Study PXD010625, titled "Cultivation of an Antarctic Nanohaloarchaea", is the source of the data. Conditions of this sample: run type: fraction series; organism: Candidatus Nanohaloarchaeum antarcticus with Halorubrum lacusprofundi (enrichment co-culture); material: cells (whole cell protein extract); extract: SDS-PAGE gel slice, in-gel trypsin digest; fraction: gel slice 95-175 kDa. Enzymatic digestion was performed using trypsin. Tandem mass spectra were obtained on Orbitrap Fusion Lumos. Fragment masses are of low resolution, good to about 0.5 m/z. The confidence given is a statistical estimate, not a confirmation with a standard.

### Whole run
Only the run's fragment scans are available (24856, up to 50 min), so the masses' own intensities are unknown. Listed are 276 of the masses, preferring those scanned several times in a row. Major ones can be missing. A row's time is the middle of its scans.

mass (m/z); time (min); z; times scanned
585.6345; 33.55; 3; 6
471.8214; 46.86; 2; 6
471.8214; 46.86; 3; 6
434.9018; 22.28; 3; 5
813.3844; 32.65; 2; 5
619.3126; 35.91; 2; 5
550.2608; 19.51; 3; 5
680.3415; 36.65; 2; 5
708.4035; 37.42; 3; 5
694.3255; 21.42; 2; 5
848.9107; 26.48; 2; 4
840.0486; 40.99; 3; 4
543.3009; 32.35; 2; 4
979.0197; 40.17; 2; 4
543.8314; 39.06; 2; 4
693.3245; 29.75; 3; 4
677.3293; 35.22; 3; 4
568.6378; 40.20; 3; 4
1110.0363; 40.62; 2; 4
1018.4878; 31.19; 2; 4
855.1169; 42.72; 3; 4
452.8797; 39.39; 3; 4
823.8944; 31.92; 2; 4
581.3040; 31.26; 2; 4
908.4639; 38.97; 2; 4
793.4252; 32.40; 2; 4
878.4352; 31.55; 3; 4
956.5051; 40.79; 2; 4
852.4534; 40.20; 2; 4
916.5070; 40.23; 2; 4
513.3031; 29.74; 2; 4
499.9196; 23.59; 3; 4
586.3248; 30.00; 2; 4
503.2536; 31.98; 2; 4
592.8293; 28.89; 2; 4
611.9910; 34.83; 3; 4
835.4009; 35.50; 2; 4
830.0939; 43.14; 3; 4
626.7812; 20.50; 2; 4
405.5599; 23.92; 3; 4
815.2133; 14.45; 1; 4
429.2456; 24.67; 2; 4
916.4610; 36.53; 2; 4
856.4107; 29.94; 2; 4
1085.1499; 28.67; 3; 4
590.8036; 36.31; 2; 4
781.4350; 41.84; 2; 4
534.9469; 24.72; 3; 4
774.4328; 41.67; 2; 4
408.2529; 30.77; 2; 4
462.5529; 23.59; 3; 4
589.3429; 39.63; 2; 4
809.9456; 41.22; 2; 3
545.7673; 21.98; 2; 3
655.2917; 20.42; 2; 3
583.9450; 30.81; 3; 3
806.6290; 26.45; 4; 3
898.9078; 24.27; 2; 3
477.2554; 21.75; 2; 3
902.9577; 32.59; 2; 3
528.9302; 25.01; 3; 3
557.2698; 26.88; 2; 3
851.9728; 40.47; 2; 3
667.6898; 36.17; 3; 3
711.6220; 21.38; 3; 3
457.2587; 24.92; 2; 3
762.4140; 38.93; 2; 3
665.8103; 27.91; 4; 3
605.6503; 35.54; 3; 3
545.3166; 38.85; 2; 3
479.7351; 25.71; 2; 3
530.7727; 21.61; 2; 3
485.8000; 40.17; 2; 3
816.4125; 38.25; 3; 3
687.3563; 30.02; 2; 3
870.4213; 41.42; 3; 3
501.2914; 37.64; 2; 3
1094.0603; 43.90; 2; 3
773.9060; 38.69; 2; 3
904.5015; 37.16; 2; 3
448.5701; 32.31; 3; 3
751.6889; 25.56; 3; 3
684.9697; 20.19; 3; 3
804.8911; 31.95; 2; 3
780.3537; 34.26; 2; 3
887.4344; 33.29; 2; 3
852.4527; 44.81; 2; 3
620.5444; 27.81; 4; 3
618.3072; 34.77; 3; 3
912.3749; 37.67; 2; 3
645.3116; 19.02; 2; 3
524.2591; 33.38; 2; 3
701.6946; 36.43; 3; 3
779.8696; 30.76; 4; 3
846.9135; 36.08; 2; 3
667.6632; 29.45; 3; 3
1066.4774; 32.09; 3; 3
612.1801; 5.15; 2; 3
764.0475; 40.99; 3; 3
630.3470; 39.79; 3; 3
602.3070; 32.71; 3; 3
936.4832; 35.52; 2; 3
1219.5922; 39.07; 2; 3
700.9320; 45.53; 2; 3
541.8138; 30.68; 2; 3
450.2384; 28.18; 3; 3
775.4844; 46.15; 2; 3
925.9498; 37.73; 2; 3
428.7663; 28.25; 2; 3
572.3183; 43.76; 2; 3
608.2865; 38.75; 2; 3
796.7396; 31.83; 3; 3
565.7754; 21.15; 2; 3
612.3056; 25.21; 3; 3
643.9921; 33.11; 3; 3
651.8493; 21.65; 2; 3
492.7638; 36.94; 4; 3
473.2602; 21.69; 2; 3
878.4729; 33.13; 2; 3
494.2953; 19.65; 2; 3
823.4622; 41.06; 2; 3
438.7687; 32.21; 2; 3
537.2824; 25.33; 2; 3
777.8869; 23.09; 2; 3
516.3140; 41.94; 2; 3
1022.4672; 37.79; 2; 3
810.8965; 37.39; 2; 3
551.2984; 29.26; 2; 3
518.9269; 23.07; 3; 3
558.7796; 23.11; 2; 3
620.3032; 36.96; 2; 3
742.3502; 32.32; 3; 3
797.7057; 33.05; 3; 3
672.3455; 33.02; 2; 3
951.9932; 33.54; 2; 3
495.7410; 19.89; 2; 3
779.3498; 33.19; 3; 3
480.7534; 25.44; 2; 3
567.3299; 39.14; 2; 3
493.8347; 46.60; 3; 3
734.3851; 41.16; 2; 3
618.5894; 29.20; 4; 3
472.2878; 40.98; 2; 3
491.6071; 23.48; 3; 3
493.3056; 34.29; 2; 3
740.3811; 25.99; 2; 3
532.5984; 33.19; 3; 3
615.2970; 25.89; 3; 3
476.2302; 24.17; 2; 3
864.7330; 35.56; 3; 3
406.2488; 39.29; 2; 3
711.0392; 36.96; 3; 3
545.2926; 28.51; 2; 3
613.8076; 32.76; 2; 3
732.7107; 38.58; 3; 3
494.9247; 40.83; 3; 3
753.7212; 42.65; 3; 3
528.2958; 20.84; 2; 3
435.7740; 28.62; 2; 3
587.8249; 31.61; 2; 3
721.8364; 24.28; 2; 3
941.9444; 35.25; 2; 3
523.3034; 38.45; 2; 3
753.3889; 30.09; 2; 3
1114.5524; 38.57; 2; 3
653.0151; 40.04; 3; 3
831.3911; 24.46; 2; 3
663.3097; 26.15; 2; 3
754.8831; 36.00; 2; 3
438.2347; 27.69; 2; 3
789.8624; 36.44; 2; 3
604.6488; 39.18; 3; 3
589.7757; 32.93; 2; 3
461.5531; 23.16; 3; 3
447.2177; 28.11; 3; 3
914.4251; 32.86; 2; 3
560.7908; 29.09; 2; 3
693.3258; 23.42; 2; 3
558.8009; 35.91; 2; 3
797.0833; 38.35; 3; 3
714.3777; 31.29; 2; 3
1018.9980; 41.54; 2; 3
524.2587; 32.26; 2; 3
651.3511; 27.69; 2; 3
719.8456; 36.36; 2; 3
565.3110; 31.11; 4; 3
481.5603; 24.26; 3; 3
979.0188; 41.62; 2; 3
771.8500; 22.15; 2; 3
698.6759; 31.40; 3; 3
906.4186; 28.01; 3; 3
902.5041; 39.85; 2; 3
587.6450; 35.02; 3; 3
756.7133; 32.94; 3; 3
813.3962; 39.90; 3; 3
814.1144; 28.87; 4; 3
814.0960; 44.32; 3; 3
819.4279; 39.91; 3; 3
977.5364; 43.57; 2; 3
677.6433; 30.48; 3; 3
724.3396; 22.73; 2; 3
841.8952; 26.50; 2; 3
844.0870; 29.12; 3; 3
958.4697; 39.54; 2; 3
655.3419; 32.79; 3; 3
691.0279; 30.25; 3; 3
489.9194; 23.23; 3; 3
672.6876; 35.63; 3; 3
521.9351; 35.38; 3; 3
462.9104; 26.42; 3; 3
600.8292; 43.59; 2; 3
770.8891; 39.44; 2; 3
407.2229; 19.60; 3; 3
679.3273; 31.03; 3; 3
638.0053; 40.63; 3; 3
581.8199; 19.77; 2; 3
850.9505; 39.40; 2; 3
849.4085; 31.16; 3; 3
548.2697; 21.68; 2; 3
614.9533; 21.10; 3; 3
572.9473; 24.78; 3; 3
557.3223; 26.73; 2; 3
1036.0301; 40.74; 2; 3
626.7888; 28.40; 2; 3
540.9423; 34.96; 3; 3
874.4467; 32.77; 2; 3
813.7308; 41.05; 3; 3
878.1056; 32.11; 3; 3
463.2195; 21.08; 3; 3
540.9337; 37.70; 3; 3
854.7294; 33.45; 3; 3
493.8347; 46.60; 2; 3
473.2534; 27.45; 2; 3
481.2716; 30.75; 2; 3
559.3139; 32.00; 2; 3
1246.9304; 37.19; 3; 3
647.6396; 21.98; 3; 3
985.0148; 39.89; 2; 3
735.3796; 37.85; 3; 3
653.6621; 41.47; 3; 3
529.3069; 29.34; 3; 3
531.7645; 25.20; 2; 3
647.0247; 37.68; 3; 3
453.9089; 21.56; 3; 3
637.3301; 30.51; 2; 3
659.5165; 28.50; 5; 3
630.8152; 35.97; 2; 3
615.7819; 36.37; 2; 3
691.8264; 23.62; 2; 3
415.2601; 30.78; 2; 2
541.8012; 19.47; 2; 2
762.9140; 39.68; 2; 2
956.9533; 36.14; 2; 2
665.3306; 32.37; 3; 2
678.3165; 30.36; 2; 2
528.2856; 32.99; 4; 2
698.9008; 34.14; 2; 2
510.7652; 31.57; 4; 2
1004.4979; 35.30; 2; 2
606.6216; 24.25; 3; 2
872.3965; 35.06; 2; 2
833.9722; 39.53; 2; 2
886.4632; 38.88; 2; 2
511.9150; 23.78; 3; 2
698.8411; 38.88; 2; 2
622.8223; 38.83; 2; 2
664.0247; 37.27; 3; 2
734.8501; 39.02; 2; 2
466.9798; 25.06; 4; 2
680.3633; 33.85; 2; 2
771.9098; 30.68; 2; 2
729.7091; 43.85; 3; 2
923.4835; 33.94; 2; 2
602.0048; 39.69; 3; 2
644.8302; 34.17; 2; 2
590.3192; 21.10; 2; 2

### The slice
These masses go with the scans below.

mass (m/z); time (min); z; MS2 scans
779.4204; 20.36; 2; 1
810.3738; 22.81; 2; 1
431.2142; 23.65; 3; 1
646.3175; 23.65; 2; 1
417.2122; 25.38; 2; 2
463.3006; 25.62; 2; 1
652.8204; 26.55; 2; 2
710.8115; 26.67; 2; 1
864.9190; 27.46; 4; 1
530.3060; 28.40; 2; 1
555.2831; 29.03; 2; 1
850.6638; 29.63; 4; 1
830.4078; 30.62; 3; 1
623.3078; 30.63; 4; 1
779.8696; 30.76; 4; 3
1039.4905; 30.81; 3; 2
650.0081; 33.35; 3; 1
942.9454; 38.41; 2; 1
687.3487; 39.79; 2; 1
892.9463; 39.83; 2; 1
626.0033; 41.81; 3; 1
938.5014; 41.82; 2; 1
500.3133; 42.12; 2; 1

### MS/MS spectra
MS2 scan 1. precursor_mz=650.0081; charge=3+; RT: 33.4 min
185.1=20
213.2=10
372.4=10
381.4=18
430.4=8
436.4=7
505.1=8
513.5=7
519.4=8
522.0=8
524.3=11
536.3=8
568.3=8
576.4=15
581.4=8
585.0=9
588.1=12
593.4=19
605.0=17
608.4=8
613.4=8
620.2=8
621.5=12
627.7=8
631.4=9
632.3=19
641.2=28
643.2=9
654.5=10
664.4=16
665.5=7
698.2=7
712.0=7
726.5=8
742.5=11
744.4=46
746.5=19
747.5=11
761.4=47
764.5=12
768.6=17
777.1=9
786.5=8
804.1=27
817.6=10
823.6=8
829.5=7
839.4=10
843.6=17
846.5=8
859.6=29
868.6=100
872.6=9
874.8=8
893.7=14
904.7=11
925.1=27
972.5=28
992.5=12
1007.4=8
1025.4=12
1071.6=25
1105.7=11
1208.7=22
Peak identities:
185.1	a2
213.2	b2
505.1	y5
576.4	y6
605.0	y12++
613.4	a6
654.5	y13++
712.0	y14++
726.5	y8-H2O
744.4	y8
768.6	y15++
804.1	y16++
843.6	y9
868.6	y17++
925.1	y18++
972.5	y10
1071.6	y11
1105.7	b10
1208.7	y12
What it could be: {"VLEALDVHVEVPAAGESGR": "secure"}

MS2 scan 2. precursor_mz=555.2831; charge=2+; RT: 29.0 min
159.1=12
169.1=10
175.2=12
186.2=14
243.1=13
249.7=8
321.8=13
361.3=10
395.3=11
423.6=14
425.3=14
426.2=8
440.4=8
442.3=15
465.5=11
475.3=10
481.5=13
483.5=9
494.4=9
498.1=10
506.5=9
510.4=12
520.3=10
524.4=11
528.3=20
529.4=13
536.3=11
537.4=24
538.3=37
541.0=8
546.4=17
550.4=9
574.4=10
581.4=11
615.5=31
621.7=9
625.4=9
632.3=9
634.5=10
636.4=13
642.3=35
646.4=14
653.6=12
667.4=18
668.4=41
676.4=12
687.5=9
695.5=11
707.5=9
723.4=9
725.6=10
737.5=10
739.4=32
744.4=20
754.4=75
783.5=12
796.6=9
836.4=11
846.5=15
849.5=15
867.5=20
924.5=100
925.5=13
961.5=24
Peak identities:
169.1	b2-NH3
175.2	y1
186.2	b2
243.1	b3
425.3	y3
520.3	y4-H2O
538.3	y4
546.4	prec-H2O++
667.4	y5
754.4	y6
849.5	y7-H2O
867.5	y7
924.5	y8
925.5	y8 isotope
What it could be: {"GQGLSELYSR": "secure"}

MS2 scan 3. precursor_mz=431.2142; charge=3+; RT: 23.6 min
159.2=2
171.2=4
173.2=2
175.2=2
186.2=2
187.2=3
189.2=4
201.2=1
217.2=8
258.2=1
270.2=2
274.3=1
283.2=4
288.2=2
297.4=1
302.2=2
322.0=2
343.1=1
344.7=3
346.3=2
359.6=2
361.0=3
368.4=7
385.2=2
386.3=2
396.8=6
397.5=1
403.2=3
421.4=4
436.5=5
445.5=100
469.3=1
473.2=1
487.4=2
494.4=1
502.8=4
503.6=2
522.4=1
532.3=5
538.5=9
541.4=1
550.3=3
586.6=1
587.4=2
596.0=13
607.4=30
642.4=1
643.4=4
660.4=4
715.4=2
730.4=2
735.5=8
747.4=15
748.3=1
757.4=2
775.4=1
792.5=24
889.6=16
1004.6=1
Peak identities:
175.2	y1
189.2	a2
217.2	b2
288.2	b3
368.4	y6++
396.8	y7++
403.2	b4
421.4	y3
445.5	y8++
502.8	y9++
532.3	y4-H2O
538.5	y10++
550.3	y4
596.0	y11++
607.4	y5
735.5	y6
792.5	y7
889.6	y8
1004.6	y9
What it could be: {"TDADPGKGEFVR": "secure"}

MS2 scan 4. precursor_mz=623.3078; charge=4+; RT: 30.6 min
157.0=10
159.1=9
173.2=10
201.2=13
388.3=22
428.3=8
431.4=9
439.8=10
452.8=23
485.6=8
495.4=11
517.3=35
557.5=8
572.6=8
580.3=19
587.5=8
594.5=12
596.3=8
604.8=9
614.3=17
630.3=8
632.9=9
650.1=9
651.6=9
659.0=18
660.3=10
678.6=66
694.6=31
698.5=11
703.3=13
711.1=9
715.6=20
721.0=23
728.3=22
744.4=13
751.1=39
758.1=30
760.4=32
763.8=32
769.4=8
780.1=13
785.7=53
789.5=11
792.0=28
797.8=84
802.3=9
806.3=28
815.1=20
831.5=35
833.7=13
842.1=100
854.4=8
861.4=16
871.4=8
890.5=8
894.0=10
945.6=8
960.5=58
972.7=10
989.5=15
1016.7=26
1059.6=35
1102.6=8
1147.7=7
Peak identities:
159.1	immonium W
173.2	a2
201.2	b2
388.3	y3
431.4	b7++
439.8	y11+++
517.3	y4
587.5	b10++
594.5	y10++
596.3	b16+++
659.0	y11++
694.6	y12++
703.3	y5
721.0	y18+++
751.1	y13++
760.4	y6
763.8	y19+++
797.8	y20+++
815.1	y14++
831.5	y7
861.4	b7
894.0	b16++
960.5	y8
989.5	b8
1016.7	y17++
1059.6	y9
1102.6	b9
What it could be: {"VTEKNC[+57.0215]EQLAEKVEAGWEVNR via the M+1 peak": "secure"}

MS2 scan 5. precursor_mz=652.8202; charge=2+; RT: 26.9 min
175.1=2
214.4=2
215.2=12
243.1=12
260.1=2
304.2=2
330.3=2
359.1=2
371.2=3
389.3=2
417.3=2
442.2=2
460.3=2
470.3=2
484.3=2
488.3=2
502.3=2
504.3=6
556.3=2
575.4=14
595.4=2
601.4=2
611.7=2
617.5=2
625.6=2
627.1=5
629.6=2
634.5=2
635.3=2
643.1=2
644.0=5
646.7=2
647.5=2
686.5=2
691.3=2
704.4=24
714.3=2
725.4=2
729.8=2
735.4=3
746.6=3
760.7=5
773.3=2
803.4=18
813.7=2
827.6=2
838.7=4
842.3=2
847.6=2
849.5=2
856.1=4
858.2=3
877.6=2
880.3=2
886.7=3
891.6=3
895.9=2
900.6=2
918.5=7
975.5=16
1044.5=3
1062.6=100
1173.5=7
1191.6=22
Peak identities:
175.1	y1
215.2	a2
243.1	b2
304.2	y2
330.3	b3
417.3	y3
488.3	y9++
504.3	y4
575.4	y5
644.0	prec-H2O++
686.5	y6-H2O
704.4	y6
803.4	y7
918.5	y8
975.5	y9
1044.5	y10-H2O
1062.6	y10
1173.5	y11-H2O
1191.6	y11
What it could be: {"IESGDVEASIER": "secure"}

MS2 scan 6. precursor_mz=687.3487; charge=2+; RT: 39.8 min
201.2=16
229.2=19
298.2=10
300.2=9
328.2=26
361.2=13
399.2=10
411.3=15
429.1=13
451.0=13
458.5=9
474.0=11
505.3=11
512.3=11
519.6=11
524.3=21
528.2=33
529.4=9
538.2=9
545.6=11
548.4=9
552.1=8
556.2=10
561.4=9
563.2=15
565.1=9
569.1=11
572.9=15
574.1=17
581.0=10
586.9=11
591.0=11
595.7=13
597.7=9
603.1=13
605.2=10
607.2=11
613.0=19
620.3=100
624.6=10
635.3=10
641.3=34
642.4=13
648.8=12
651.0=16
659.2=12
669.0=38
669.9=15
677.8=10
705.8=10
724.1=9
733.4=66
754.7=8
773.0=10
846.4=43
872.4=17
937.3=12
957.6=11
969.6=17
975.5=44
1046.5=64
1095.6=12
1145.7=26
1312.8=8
Peak identities:
201.2	a2
229.2	b2
300.2	a3
328.2	b3
361.2	y3
399.2	b4
528.2	b5
563.2	y5
620.3	y6
641.3	b6
642.4	b6 isotope
733.4	y7
846.4	y8
975.5	y9
1046.5	y10
1145.7	y11
What it could be: {"DIVAELLGSDADR": "secure"}

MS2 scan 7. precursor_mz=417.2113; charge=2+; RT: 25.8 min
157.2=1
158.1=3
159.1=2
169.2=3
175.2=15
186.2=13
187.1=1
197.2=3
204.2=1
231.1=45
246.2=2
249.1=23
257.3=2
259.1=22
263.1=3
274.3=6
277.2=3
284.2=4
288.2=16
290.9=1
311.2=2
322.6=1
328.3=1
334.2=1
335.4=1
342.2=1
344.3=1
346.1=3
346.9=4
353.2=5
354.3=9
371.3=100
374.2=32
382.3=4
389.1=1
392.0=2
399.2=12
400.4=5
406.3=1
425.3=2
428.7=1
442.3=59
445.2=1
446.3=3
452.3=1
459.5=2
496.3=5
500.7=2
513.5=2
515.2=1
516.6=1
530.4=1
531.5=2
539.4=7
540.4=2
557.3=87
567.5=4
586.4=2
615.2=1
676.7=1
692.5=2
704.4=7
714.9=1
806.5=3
Peak identities:
158.1	y1-NH3
175.2	y1
249.1	a2
259.1	b2-H2O
274.3	y2
277.2	b2
354.3	y3-NH3
371.3	y3
374.2	b3-H2O
442.3	y4
539.4	y5-H2O
540.4	y5-H2O isotope
557.3	y5
704.4	y6
What it could be: {"EFDAPVR": "secure"}

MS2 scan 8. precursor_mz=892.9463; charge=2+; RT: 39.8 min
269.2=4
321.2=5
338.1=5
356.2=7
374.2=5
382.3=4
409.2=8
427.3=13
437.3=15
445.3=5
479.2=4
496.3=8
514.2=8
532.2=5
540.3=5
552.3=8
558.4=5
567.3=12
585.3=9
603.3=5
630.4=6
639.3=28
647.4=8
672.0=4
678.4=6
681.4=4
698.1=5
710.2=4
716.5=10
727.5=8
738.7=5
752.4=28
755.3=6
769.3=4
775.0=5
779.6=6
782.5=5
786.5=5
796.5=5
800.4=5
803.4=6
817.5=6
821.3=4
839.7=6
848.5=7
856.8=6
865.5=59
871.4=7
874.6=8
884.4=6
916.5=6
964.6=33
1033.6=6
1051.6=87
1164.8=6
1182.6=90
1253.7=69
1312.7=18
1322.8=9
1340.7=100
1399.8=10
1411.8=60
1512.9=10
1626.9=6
Peak identities:
356.2	b5-H2O
374.2	b5
427.3	b6-H2O
437.3	y3
445.3	b6
514.2	b7-H2O
532.2	b7
552.3	y4
585.3	b8-H2O
603.3	b8
1182.6	y10
1253.7	y11
1322.8	y12-H2O
1340.7	y12
1411.8	y13
1512.9	y14
1626.9	y16
What it could be: {"SAGGTASAM[+15.9949]SVLLADYVR": "probable"}

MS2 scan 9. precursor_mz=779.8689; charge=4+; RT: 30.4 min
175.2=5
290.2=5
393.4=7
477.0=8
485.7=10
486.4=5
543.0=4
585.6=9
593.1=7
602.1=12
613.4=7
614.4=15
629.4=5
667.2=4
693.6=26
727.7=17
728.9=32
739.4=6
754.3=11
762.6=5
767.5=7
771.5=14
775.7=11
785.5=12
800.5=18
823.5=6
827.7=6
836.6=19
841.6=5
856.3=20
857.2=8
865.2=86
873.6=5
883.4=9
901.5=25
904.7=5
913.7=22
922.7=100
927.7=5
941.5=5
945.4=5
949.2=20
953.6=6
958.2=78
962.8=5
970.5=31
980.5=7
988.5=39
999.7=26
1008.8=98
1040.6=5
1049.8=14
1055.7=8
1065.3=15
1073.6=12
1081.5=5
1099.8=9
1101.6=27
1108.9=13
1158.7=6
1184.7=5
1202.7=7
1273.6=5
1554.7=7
Peak identities:
175.2	y1
290.2	y2
393.4	y6++
485.7	b8-H2O++
585.6	y10++
602.1	b10++
614.4	b5
629.4	y5
693.6	y12++
728.9	y13++
767.5	y6-H2O
771.5	b14-H2O++
775.7	prec-H2O++++
785.5	y6
800.5	b6
836.6	y15++
865.2	y16++
873.6	a7
883.4	b7-H2O or y7-NH3
901.5	b7
913.7	y17-H2O++
922.7	y17++
949.2	y18-H2O++
958.2	y18++
970.5	b8-H2O
980.5	y8-NH3
988.5	b8
999.7	y19-H2O++
1008.8	y19++
1065.3	y20++
1073.6	a9
1081.5	y9-NH3
1101.6	b9
1108.9	y21++ or b21++
1184.7	b10-H2O
1202.7	b10
1273.6	b11
What it could be: {"NVRDEWTSLTADGNTASEATPDRPIEDR": "secure"}

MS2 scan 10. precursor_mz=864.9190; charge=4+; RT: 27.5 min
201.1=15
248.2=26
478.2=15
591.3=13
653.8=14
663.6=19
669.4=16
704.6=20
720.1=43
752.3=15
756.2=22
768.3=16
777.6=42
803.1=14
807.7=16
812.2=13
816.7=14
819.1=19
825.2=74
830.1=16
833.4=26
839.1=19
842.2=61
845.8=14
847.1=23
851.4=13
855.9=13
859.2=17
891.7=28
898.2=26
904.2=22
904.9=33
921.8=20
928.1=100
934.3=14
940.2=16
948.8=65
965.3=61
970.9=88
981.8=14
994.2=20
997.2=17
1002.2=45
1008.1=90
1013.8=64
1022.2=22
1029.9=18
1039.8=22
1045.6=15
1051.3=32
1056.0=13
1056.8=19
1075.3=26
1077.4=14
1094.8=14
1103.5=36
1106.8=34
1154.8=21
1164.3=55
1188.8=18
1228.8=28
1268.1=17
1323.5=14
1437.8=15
Peak identities:
201.1	b2
248.2	y2
478.2	y4
591.3	y5
663.6	y11++
720.1	y12++
756.2	b7
777.6	y13++
819.1	y21+++
891.7	y15++
948.8	y16++
1002.2	b9
1056.0	y18++
1106.8	y19++
1164.3	y20++
1188.8	y10
What it could be: {"EALQE[+57.0215]AGMDKDTSQNVEDIHRTNILIDDTK": "outside chance", "EALQEAGMD[+57.0215]KDTSQNVEDIHRTNILIDDTK": "outside chance", "EALQEAGM[+57.0215]DKDTSQNVEDIHRTNILIDDTK": "outside chance", "EALQEAGMDK[+57.0215]DTSQNVEDIHRTNILIDDTK": "outside chance"}
Same sequence; the site is what is uncertain.

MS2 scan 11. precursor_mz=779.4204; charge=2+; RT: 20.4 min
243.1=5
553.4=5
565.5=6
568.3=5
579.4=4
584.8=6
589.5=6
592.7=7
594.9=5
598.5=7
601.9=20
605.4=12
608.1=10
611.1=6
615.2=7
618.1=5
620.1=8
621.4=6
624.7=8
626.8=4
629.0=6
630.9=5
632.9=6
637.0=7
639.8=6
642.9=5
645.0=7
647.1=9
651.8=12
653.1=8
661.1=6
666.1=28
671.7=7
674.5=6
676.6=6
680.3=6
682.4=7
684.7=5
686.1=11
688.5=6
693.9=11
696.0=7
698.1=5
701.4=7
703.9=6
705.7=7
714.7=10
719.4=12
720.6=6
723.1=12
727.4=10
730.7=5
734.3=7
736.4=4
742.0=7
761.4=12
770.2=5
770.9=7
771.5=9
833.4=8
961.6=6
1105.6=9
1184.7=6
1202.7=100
Peak identities:
553.4	y10++
579.4	b6-H2O
601.9	y11++
605.4	y5
666.1	y12++
723.1	y13++
833.4	y7
961.6	y8
1105.6	y10
1184.7	y11-H2O
1202.7	y11
What it could be: {"INKPGSQLDSSQKR": "secure"}

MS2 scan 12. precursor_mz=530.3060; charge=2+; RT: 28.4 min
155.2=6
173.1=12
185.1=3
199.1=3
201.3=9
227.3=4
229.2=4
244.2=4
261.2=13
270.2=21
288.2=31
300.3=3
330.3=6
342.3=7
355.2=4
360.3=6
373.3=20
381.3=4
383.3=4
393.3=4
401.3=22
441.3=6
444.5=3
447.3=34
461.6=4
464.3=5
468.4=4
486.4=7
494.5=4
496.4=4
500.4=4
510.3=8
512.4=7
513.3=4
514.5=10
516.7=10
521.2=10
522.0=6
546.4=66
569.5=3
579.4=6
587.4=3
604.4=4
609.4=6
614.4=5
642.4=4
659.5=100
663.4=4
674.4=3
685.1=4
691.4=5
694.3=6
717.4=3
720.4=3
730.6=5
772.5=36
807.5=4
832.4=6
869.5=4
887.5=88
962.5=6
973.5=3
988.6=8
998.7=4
Peak identities:
155.2	b2-H2O
173.1	b2
244.2	y2-NH3
261.2	y2
270.2	b3-H2O
288.2	b3
330.3	y6++
342.3	y3-H2O
360.3	y3
373.3	a4
383.3	b4-H2O
401.3	b4
447.3	y4
496.4	b5-H2O
514.5	b5
521.2	prec-H2O++
546.4	y5
659.5	y6
772.5	y7
869.5	y8-H2O
887.5	y8
988.6	y9
What it could be: {"ATDIIVSVNK": "secure"}

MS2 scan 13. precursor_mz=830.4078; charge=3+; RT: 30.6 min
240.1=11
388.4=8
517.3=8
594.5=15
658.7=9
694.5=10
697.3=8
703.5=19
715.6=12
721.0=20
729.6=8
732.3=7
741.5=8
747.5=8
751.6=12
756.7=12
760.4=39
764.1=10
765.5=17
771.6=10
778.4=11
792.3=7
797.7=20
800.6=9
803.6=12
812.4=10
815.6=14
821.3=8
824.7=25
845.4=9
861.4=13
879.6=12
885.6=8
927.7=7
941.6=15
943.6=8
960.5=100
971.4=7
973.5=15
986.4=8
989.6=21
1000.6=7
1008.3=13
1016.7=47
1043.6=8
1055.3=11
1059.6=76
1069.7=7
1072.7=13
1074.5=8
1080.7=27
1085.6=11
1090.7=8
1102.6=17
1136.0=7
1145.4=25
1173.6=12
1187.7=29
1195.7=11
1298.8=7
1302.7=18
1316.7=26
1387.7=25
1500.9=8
Peak identities:
388.4	y3
517.3	y4
594.5	y10++
658.7	b17+++ or y11++
694.5	y12++
703.5	y5
721.0	y18+++
732.3	b6
756.7	b13-H2O++
760.4	y6
764.1	y19+++
765.5	b13++
797.7	y20+++
824.7	prec-H2O+++
861.4	b7
879.6	y15++
943.6	y8-NH3
960.5	y8
971.4	b8-H2O
989.6	b8
1016.7	y17++
1059.6	y9
1074.5	a9
1080.7	y18++
1085.6	b9-NH3
1102.6	b9
1145.4	y19++
1173.6	b10
1187.7	y10
1195.7	y20++
1298.8	y11-H2O
1302.7	b11
1316.7	y11
1387.7	y12
1500.9	y13
What it could be: {"VTEKNC[+57.0215]EQLAEKVEAGWEVNR": "secure"}

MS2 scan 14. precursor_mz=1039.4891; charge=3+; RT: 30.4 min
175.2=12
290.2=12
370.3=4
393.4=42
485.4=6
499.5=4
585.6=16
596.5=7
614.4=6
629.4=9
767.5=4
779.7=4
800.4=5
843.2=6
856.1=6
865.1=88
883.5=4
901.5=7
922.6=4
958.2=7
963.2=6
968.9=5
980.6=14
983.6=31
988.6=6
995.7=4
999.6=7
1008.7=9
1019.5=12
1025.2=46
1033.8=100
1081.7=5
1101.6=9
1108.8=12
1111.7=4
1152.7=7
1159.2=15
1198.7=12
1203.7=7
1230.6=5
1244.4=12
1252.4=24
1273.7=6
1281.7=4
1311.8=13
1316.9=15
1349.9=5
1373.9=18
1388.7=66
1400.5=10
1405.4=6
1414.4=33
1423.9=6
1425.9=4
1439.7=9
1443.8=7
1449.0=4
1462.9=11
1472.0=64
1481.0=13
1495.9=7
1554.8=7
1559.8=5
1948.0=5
Same neutral mass as scan 9, in a different charge state and at about the same time. Shared peaks include scan 9's y2, y5, y6++, y10++, y16++, y17++, y18++ and y19++.
Peak identities:
175.2	y1
290.2	y2
370.3	b3
393.4	y6++
485.4	b4
499.5	y8++
585.6	y10++
596.5	b5-H2O
614.4	b5
629.4	y5
779.7	y14++
800.4	b6
856.1	y16-H2O++
865.1	y16++
901.5	b7
922.6	y17++
958.2	y18++
980.6	y8-NH3
988.6	b8
999.6	y19-H2O++
1008.7	y19++
1033.8	prec-H2O+++
1081.7	y9-NH3
1101.6	b9
1108.8	y21++
1152.7	y10-NH3
1159.2	y22++
1244.4	b23++
1252.4	y23++
1273.7	b11
1281.7	y11-NH3
1316.9	y24++
1349.9	b25++
1373.9	y25++
1388.7	b12
1405.4	b26-H2O++
1414.4	b26++
1439.7	y13-NH3
1462.9	b27-H2O++
1472.0	b27++
1559.8	b14
1948.0	b18
What it could be: {"NVRDEWTSLTADGNTASEATPDRPIEDR": "secure"}

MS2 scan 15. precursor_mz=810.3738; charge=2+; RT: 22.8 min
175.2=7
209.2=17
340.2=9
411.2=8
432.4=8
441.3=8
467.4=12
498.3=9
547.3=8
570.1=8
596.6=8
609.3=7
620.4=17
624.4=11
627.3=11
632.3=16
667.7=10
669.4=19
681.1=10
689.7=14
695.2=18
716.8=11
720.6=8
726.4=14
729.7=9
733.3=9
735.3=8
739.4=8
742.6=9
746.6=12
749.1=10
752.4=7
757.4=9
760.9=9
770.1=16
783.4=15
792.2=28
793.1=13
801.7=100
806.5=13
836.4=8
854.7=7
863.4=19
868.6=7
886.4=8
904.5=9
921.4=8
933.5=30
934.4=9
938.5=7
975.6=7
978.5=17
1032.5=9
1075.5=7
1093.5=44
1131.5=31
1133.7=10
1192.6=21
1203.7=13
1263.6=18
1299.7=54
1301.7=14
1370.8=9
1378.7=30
Peak identities: nothing assigned
What it could be: no reliable match

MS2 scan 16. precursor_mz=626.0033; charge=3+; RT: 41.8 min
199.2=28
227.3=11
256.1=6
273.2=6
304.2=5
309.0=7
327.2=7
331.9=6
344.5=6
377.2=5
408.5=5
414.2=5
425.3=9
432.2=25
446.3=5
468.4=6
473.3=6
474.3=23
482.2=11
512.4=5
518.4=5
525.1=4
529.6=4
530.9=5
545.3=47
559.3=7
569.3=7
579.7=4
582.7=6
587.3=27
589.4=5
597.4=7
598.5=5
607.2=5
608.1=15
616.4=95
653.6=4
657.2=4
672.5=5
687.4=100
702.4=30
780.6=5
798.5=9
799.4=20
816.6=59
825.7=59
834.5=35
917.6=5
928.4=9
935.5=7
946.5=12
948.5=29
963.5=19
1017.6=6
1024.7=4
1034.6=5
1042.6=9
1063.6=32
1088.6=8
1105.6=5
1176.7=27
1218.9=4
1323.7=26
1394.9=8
Peak identities:
199.2	a2
227.3	b2
273.2	y4++
304.2	y2
344.5	y6++
414.2	y3-H2O
432.2	y3
482.2	b5
545.3	y4
616.4	y5
687.4	y6
816.6	y15-H2O++ or y7-H2O
825.7	y15++
834.5	y7
948.5	y8
1024.7	b10-H2O
1042.6	b10
1063.6	y9
1176.7	y10
1323.7	y11
1394.9	y12
What it could be: {"LIPGTAFLDNFAALQER": "secure"}

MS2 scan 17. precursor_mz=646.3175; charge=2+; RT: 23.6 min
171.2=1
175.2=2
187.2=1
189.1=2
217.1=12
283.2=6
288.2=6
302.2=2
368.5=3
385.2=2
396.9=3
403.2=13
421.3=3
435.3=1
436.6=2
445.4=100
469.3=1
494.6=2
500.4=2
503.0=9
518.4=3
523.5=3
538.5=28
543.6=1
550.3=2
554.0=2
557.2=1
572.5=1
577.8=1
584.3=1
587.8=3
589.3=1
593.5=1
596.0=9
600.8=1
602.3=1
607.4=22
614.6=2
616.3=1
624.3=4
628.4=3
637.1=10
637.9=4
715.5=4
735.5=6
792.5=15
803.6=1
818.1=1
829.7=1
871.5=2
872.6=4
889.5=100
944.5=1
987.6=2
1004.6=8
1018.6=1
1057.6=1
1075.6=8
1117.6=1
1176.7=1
The same neutral mass as scan 3, at another charge and at about the same time. Recurring here: scan 3's y7, y7++, y8, y8++, y9, y9++, y10++ and y11++.
Peak identities:
175.2	y1
189.1	a2
217.1	b2
288.2	b3
368.5	y6++
396.9	y7++
403.2	b4
421.3	y3
445.4	y8++
503.0	y9++
538.5	y10++
550.3	y4
596.0	y11++
607.4	y5
637.1	prec-H2O++
735.5	y6
792.5	y7
871.5	b9
872.6	y8-NH3
889.5	y8
987.6	y9-NH3
1004.6	y9
1075.6	y10
1117.6	b11
What it could be: {"TDADPGKGEFVR": "secure"}

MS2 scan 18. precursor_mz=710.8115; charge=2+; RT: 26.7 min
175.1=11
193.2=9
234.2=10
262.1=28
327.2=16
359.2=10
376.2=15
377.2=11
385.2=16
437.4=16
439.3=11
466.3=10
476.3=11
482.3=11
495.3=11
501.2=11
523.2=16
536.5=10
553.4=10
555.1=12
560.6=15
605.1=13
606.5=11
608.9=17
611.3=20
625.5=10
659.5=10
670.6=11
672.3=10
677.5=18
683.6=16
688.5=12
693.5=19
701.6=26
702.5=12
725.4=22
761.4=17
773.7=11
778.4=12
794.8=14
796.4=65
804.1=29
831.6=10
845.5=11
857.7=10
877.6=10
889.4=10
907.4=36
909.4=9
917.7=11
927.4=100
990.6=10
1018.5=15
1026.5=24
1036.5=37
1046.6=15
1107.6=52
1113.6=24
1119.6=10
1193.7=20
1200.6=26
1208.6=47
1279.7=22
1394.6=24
Peak identities:
175.1	y1
193.2	a2
439.3	y3
466.3	a5
476.3	b5-H2O
611.3	y5
725.4	y6
778.4	y7-H2O
796.4	y7
909.4	y8-H2O
927.4	y8
1026.5	y9
1113.6	y10
1200.6	y11
What it could be: {"GYSSVMANGDTYR": "secure"}

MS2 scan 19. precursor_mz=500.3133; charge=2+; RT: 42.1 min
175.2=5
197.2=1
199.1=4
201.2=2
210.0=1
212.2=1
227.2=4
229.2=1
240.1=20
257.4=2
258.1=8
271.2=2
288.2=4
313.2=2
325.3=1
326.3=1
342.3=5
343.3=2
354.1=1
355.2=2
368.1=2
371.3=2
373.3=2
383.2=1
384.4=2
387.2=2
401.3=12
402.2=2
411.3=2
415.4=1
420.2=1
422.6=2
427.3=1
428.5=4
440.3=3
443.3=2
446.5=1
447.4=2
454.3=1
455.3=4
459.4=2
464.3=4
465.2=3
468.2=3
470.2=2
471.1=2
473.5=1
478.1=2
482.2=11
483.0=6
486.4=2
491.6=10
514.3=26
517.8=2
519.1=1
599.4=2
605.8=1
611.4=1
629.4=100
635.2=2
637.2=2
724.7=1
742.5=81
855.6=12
Peak identities:
175.2	y1
240.1	b2-H2O
258.1	b2
288.2	y2
371.3	b3
401.3	y3
402.2	y3 isotope
470.2	b4
491.6	prec-H2O++
599.4	b5
629.4	y5
742.5	y6
What it could be: {"EKLVEILR": "favoured", "KEEVLILR": "outside chance"}
More than one sequence is compatible with the scan.

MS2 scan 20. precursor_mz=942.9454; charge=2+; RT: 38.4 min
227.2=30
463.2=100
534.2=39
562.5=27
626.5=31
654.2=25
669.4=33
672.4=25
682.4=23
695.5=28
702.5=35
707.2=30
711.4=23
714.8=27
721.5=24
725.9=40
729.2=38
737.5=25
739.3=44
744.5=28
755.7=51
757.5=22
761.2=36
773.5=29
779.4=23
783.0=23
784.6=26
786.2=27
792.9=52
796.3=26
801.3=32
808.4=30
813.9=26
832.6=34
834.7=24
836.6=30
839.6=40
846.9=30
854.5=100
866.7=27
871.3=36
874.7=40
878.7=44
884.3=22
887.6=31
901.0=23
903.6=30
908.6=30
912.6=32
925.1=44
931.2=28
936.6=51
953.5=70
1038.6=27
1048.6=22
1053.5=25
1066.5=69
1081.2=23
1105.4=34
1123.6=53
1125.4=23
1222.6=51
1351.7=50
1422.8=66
Peak identities:
463.2	y4
534.2	y5
562.5	b11++
711.4	a7
721.5	b7-H2O
739.3	b7
854.5	b8
953.5	b9
1038.6	a10
1048.6	b10-H2O
1066.5	b10
1123.6	b11
1222.6	b12
1351.7	b13
1422.8	b14
What it could be: {"HTMANALDVLGVEAPESM": "secure"}

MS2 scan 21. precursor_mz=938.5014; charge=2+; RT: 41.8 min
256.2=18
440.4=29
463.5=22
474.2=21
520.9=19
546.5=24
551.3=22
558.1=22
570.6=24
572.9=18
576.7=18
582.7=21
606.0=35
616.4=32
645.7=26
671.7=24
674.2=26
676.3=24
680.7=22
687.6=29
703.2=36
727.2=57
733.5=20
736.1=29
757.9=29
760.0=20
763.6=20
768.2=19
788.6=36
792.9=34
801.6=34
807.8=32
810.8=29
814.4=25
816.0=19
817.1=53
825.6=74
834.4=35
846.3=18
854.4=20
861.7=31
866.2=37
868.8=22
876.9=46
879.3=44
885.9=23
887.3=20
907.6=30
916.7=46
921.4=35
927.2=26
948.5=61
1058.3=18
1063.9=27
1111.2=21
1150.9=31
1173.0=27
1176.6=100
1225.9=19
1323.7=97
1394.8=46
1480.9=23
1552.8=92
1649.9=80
Same neutral mass as scan 16, in a different charge state and at about the same time. Shared peaks include scan 16's y5, y6, y7, y8, y10, y11, y12 and y15++.
Peak identities:
616.4	y5
687.6	y6
768.2	y14-H2O++
825.6	y15++
834.4	y7
948.5	y8
1176.6	y10
1323.7	y11
1394.8	y12
1552.8	y14
1649.9	y15
What it could be: {"LIPGTAFLDNFAALQER": "secure"}

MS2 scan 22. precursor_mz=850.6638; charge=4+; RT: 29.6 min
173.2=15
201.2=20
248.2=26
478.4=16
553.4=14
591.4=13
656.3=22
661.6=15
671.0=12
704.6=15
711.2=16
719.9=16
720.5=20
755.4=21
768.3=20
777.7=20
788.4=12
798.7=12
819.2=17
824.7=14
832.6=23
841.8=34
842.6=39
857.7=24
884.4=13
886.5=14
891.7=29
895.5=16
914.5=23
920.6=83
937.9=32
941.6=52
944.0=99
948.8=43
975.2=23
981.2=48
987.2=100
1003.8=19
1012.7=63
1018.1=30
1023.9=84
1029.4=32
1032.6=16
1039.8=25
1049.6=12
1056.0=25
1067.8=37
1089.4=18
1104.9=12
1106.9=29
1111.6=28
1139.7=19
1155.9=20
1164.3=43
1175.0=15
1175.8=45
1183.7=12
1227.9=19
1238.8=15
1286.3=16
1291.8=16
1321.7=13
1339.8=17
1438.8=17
Peak identities:
173.2	a2
201.2	b2
248.2	y2
478.4	y4
591.4	y5
704.6	y6 or y18+++
719.9	y12++
777.7	y13++
819.2	y21+++
841.8	y14++
857.7	y22+++
891.7	y15++
944.0	y25+++
948.8	y16++
987.2	y26+++
1012.7	y17++
1032.6	y9
1056.0	y18++
1106.9	y19++ or b20++
1164.3	y20++
1175.8	b21-H2O++
1339.8	b24-H2O++
1438.8	y12
What it could be: {"EALQEAGMDKDTSQNVEDIHRTNILIDDTK": "secure"}

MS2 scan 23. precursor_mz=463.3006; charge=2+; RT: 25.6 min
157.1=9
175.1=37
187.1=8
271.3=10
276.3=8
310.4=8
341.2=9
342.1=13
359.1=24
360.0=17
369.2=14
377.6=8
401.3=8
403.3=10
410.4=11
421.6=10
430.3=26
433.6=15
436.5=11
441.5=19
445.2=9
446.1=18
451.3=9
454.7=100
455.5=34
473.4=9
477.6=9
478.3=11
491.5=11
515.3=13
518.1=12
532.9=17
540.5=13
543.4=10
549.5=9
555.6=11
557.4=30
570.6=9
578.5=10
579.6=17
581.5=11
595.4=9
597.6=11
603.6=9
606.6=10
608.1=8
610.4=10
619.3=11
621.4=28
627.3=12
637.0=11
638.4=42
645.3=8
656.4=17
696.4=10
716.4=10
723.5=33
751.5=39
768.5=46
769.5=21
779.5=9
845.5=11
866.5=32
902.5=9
Peak identities:
157.1	y1-H2O
175.1	y1
341.2	y3-H2O or a3
359.1	y3
369.2	b3
454.7	prec-H2O++
557.4	y5
621.4	b6-NH3
638.4	b6
656.4	y6
751.5	b7
769.5	y7
What it could be: {"RLVPTAIR": "probable"}

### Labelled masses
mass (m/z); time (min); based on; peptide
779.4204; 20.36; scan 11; INKPGSQLDSSQKR
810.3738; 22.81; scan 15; unknown
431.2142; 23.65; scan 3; TDADPGKGEFVR
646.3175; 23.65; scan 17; TDADPGKGEFVR
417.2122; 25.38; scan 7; EFDAPVR
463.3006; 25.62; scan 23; RLVPTAIR
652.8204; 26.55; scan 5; IESGDVEASIER
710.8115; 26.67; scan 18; GYSSVMANGDTYR
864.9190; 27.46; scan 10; EALQE[+57.0215]AGMDKDTSQNVEDIHRTNILIDDTK (only a guess)
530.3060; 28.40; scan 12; ATDIIVSVNK
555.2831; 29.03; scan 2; GQGLSELYSR
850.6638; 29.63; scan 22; EALQEAGMDKDTSQNVEDIHRTNILIDDTK
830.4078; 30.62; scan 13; VTEKNC[+57.0215]EQLAEKVEAGWEVNR
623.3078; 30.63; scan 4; VTEKNC[+57.0215]EQLAEKVEAGWEVNR via the M+1 peak
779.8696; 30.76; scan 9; NVRDEWTSLTADGNTASEATPDRPIEDR
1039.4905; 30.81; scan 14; NVRDEWTSLTADGNTASEATPDRPIEDR
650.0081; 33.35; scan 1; VLEALDVHVEVPAAGESGR
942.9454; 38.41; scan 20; HTMANALDVLGVEAPESM
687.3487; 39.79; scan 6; DIVAELLGSDADR
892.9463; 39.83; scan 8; SAGGTASAM[+15.9949]SVLLADYVR
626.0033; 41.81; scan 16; LIPGTAFLDNFAALQER
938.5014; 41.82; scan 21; LIPGTAFLDNFAALQER
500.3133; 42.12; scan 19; EKLVEILR (uncertain)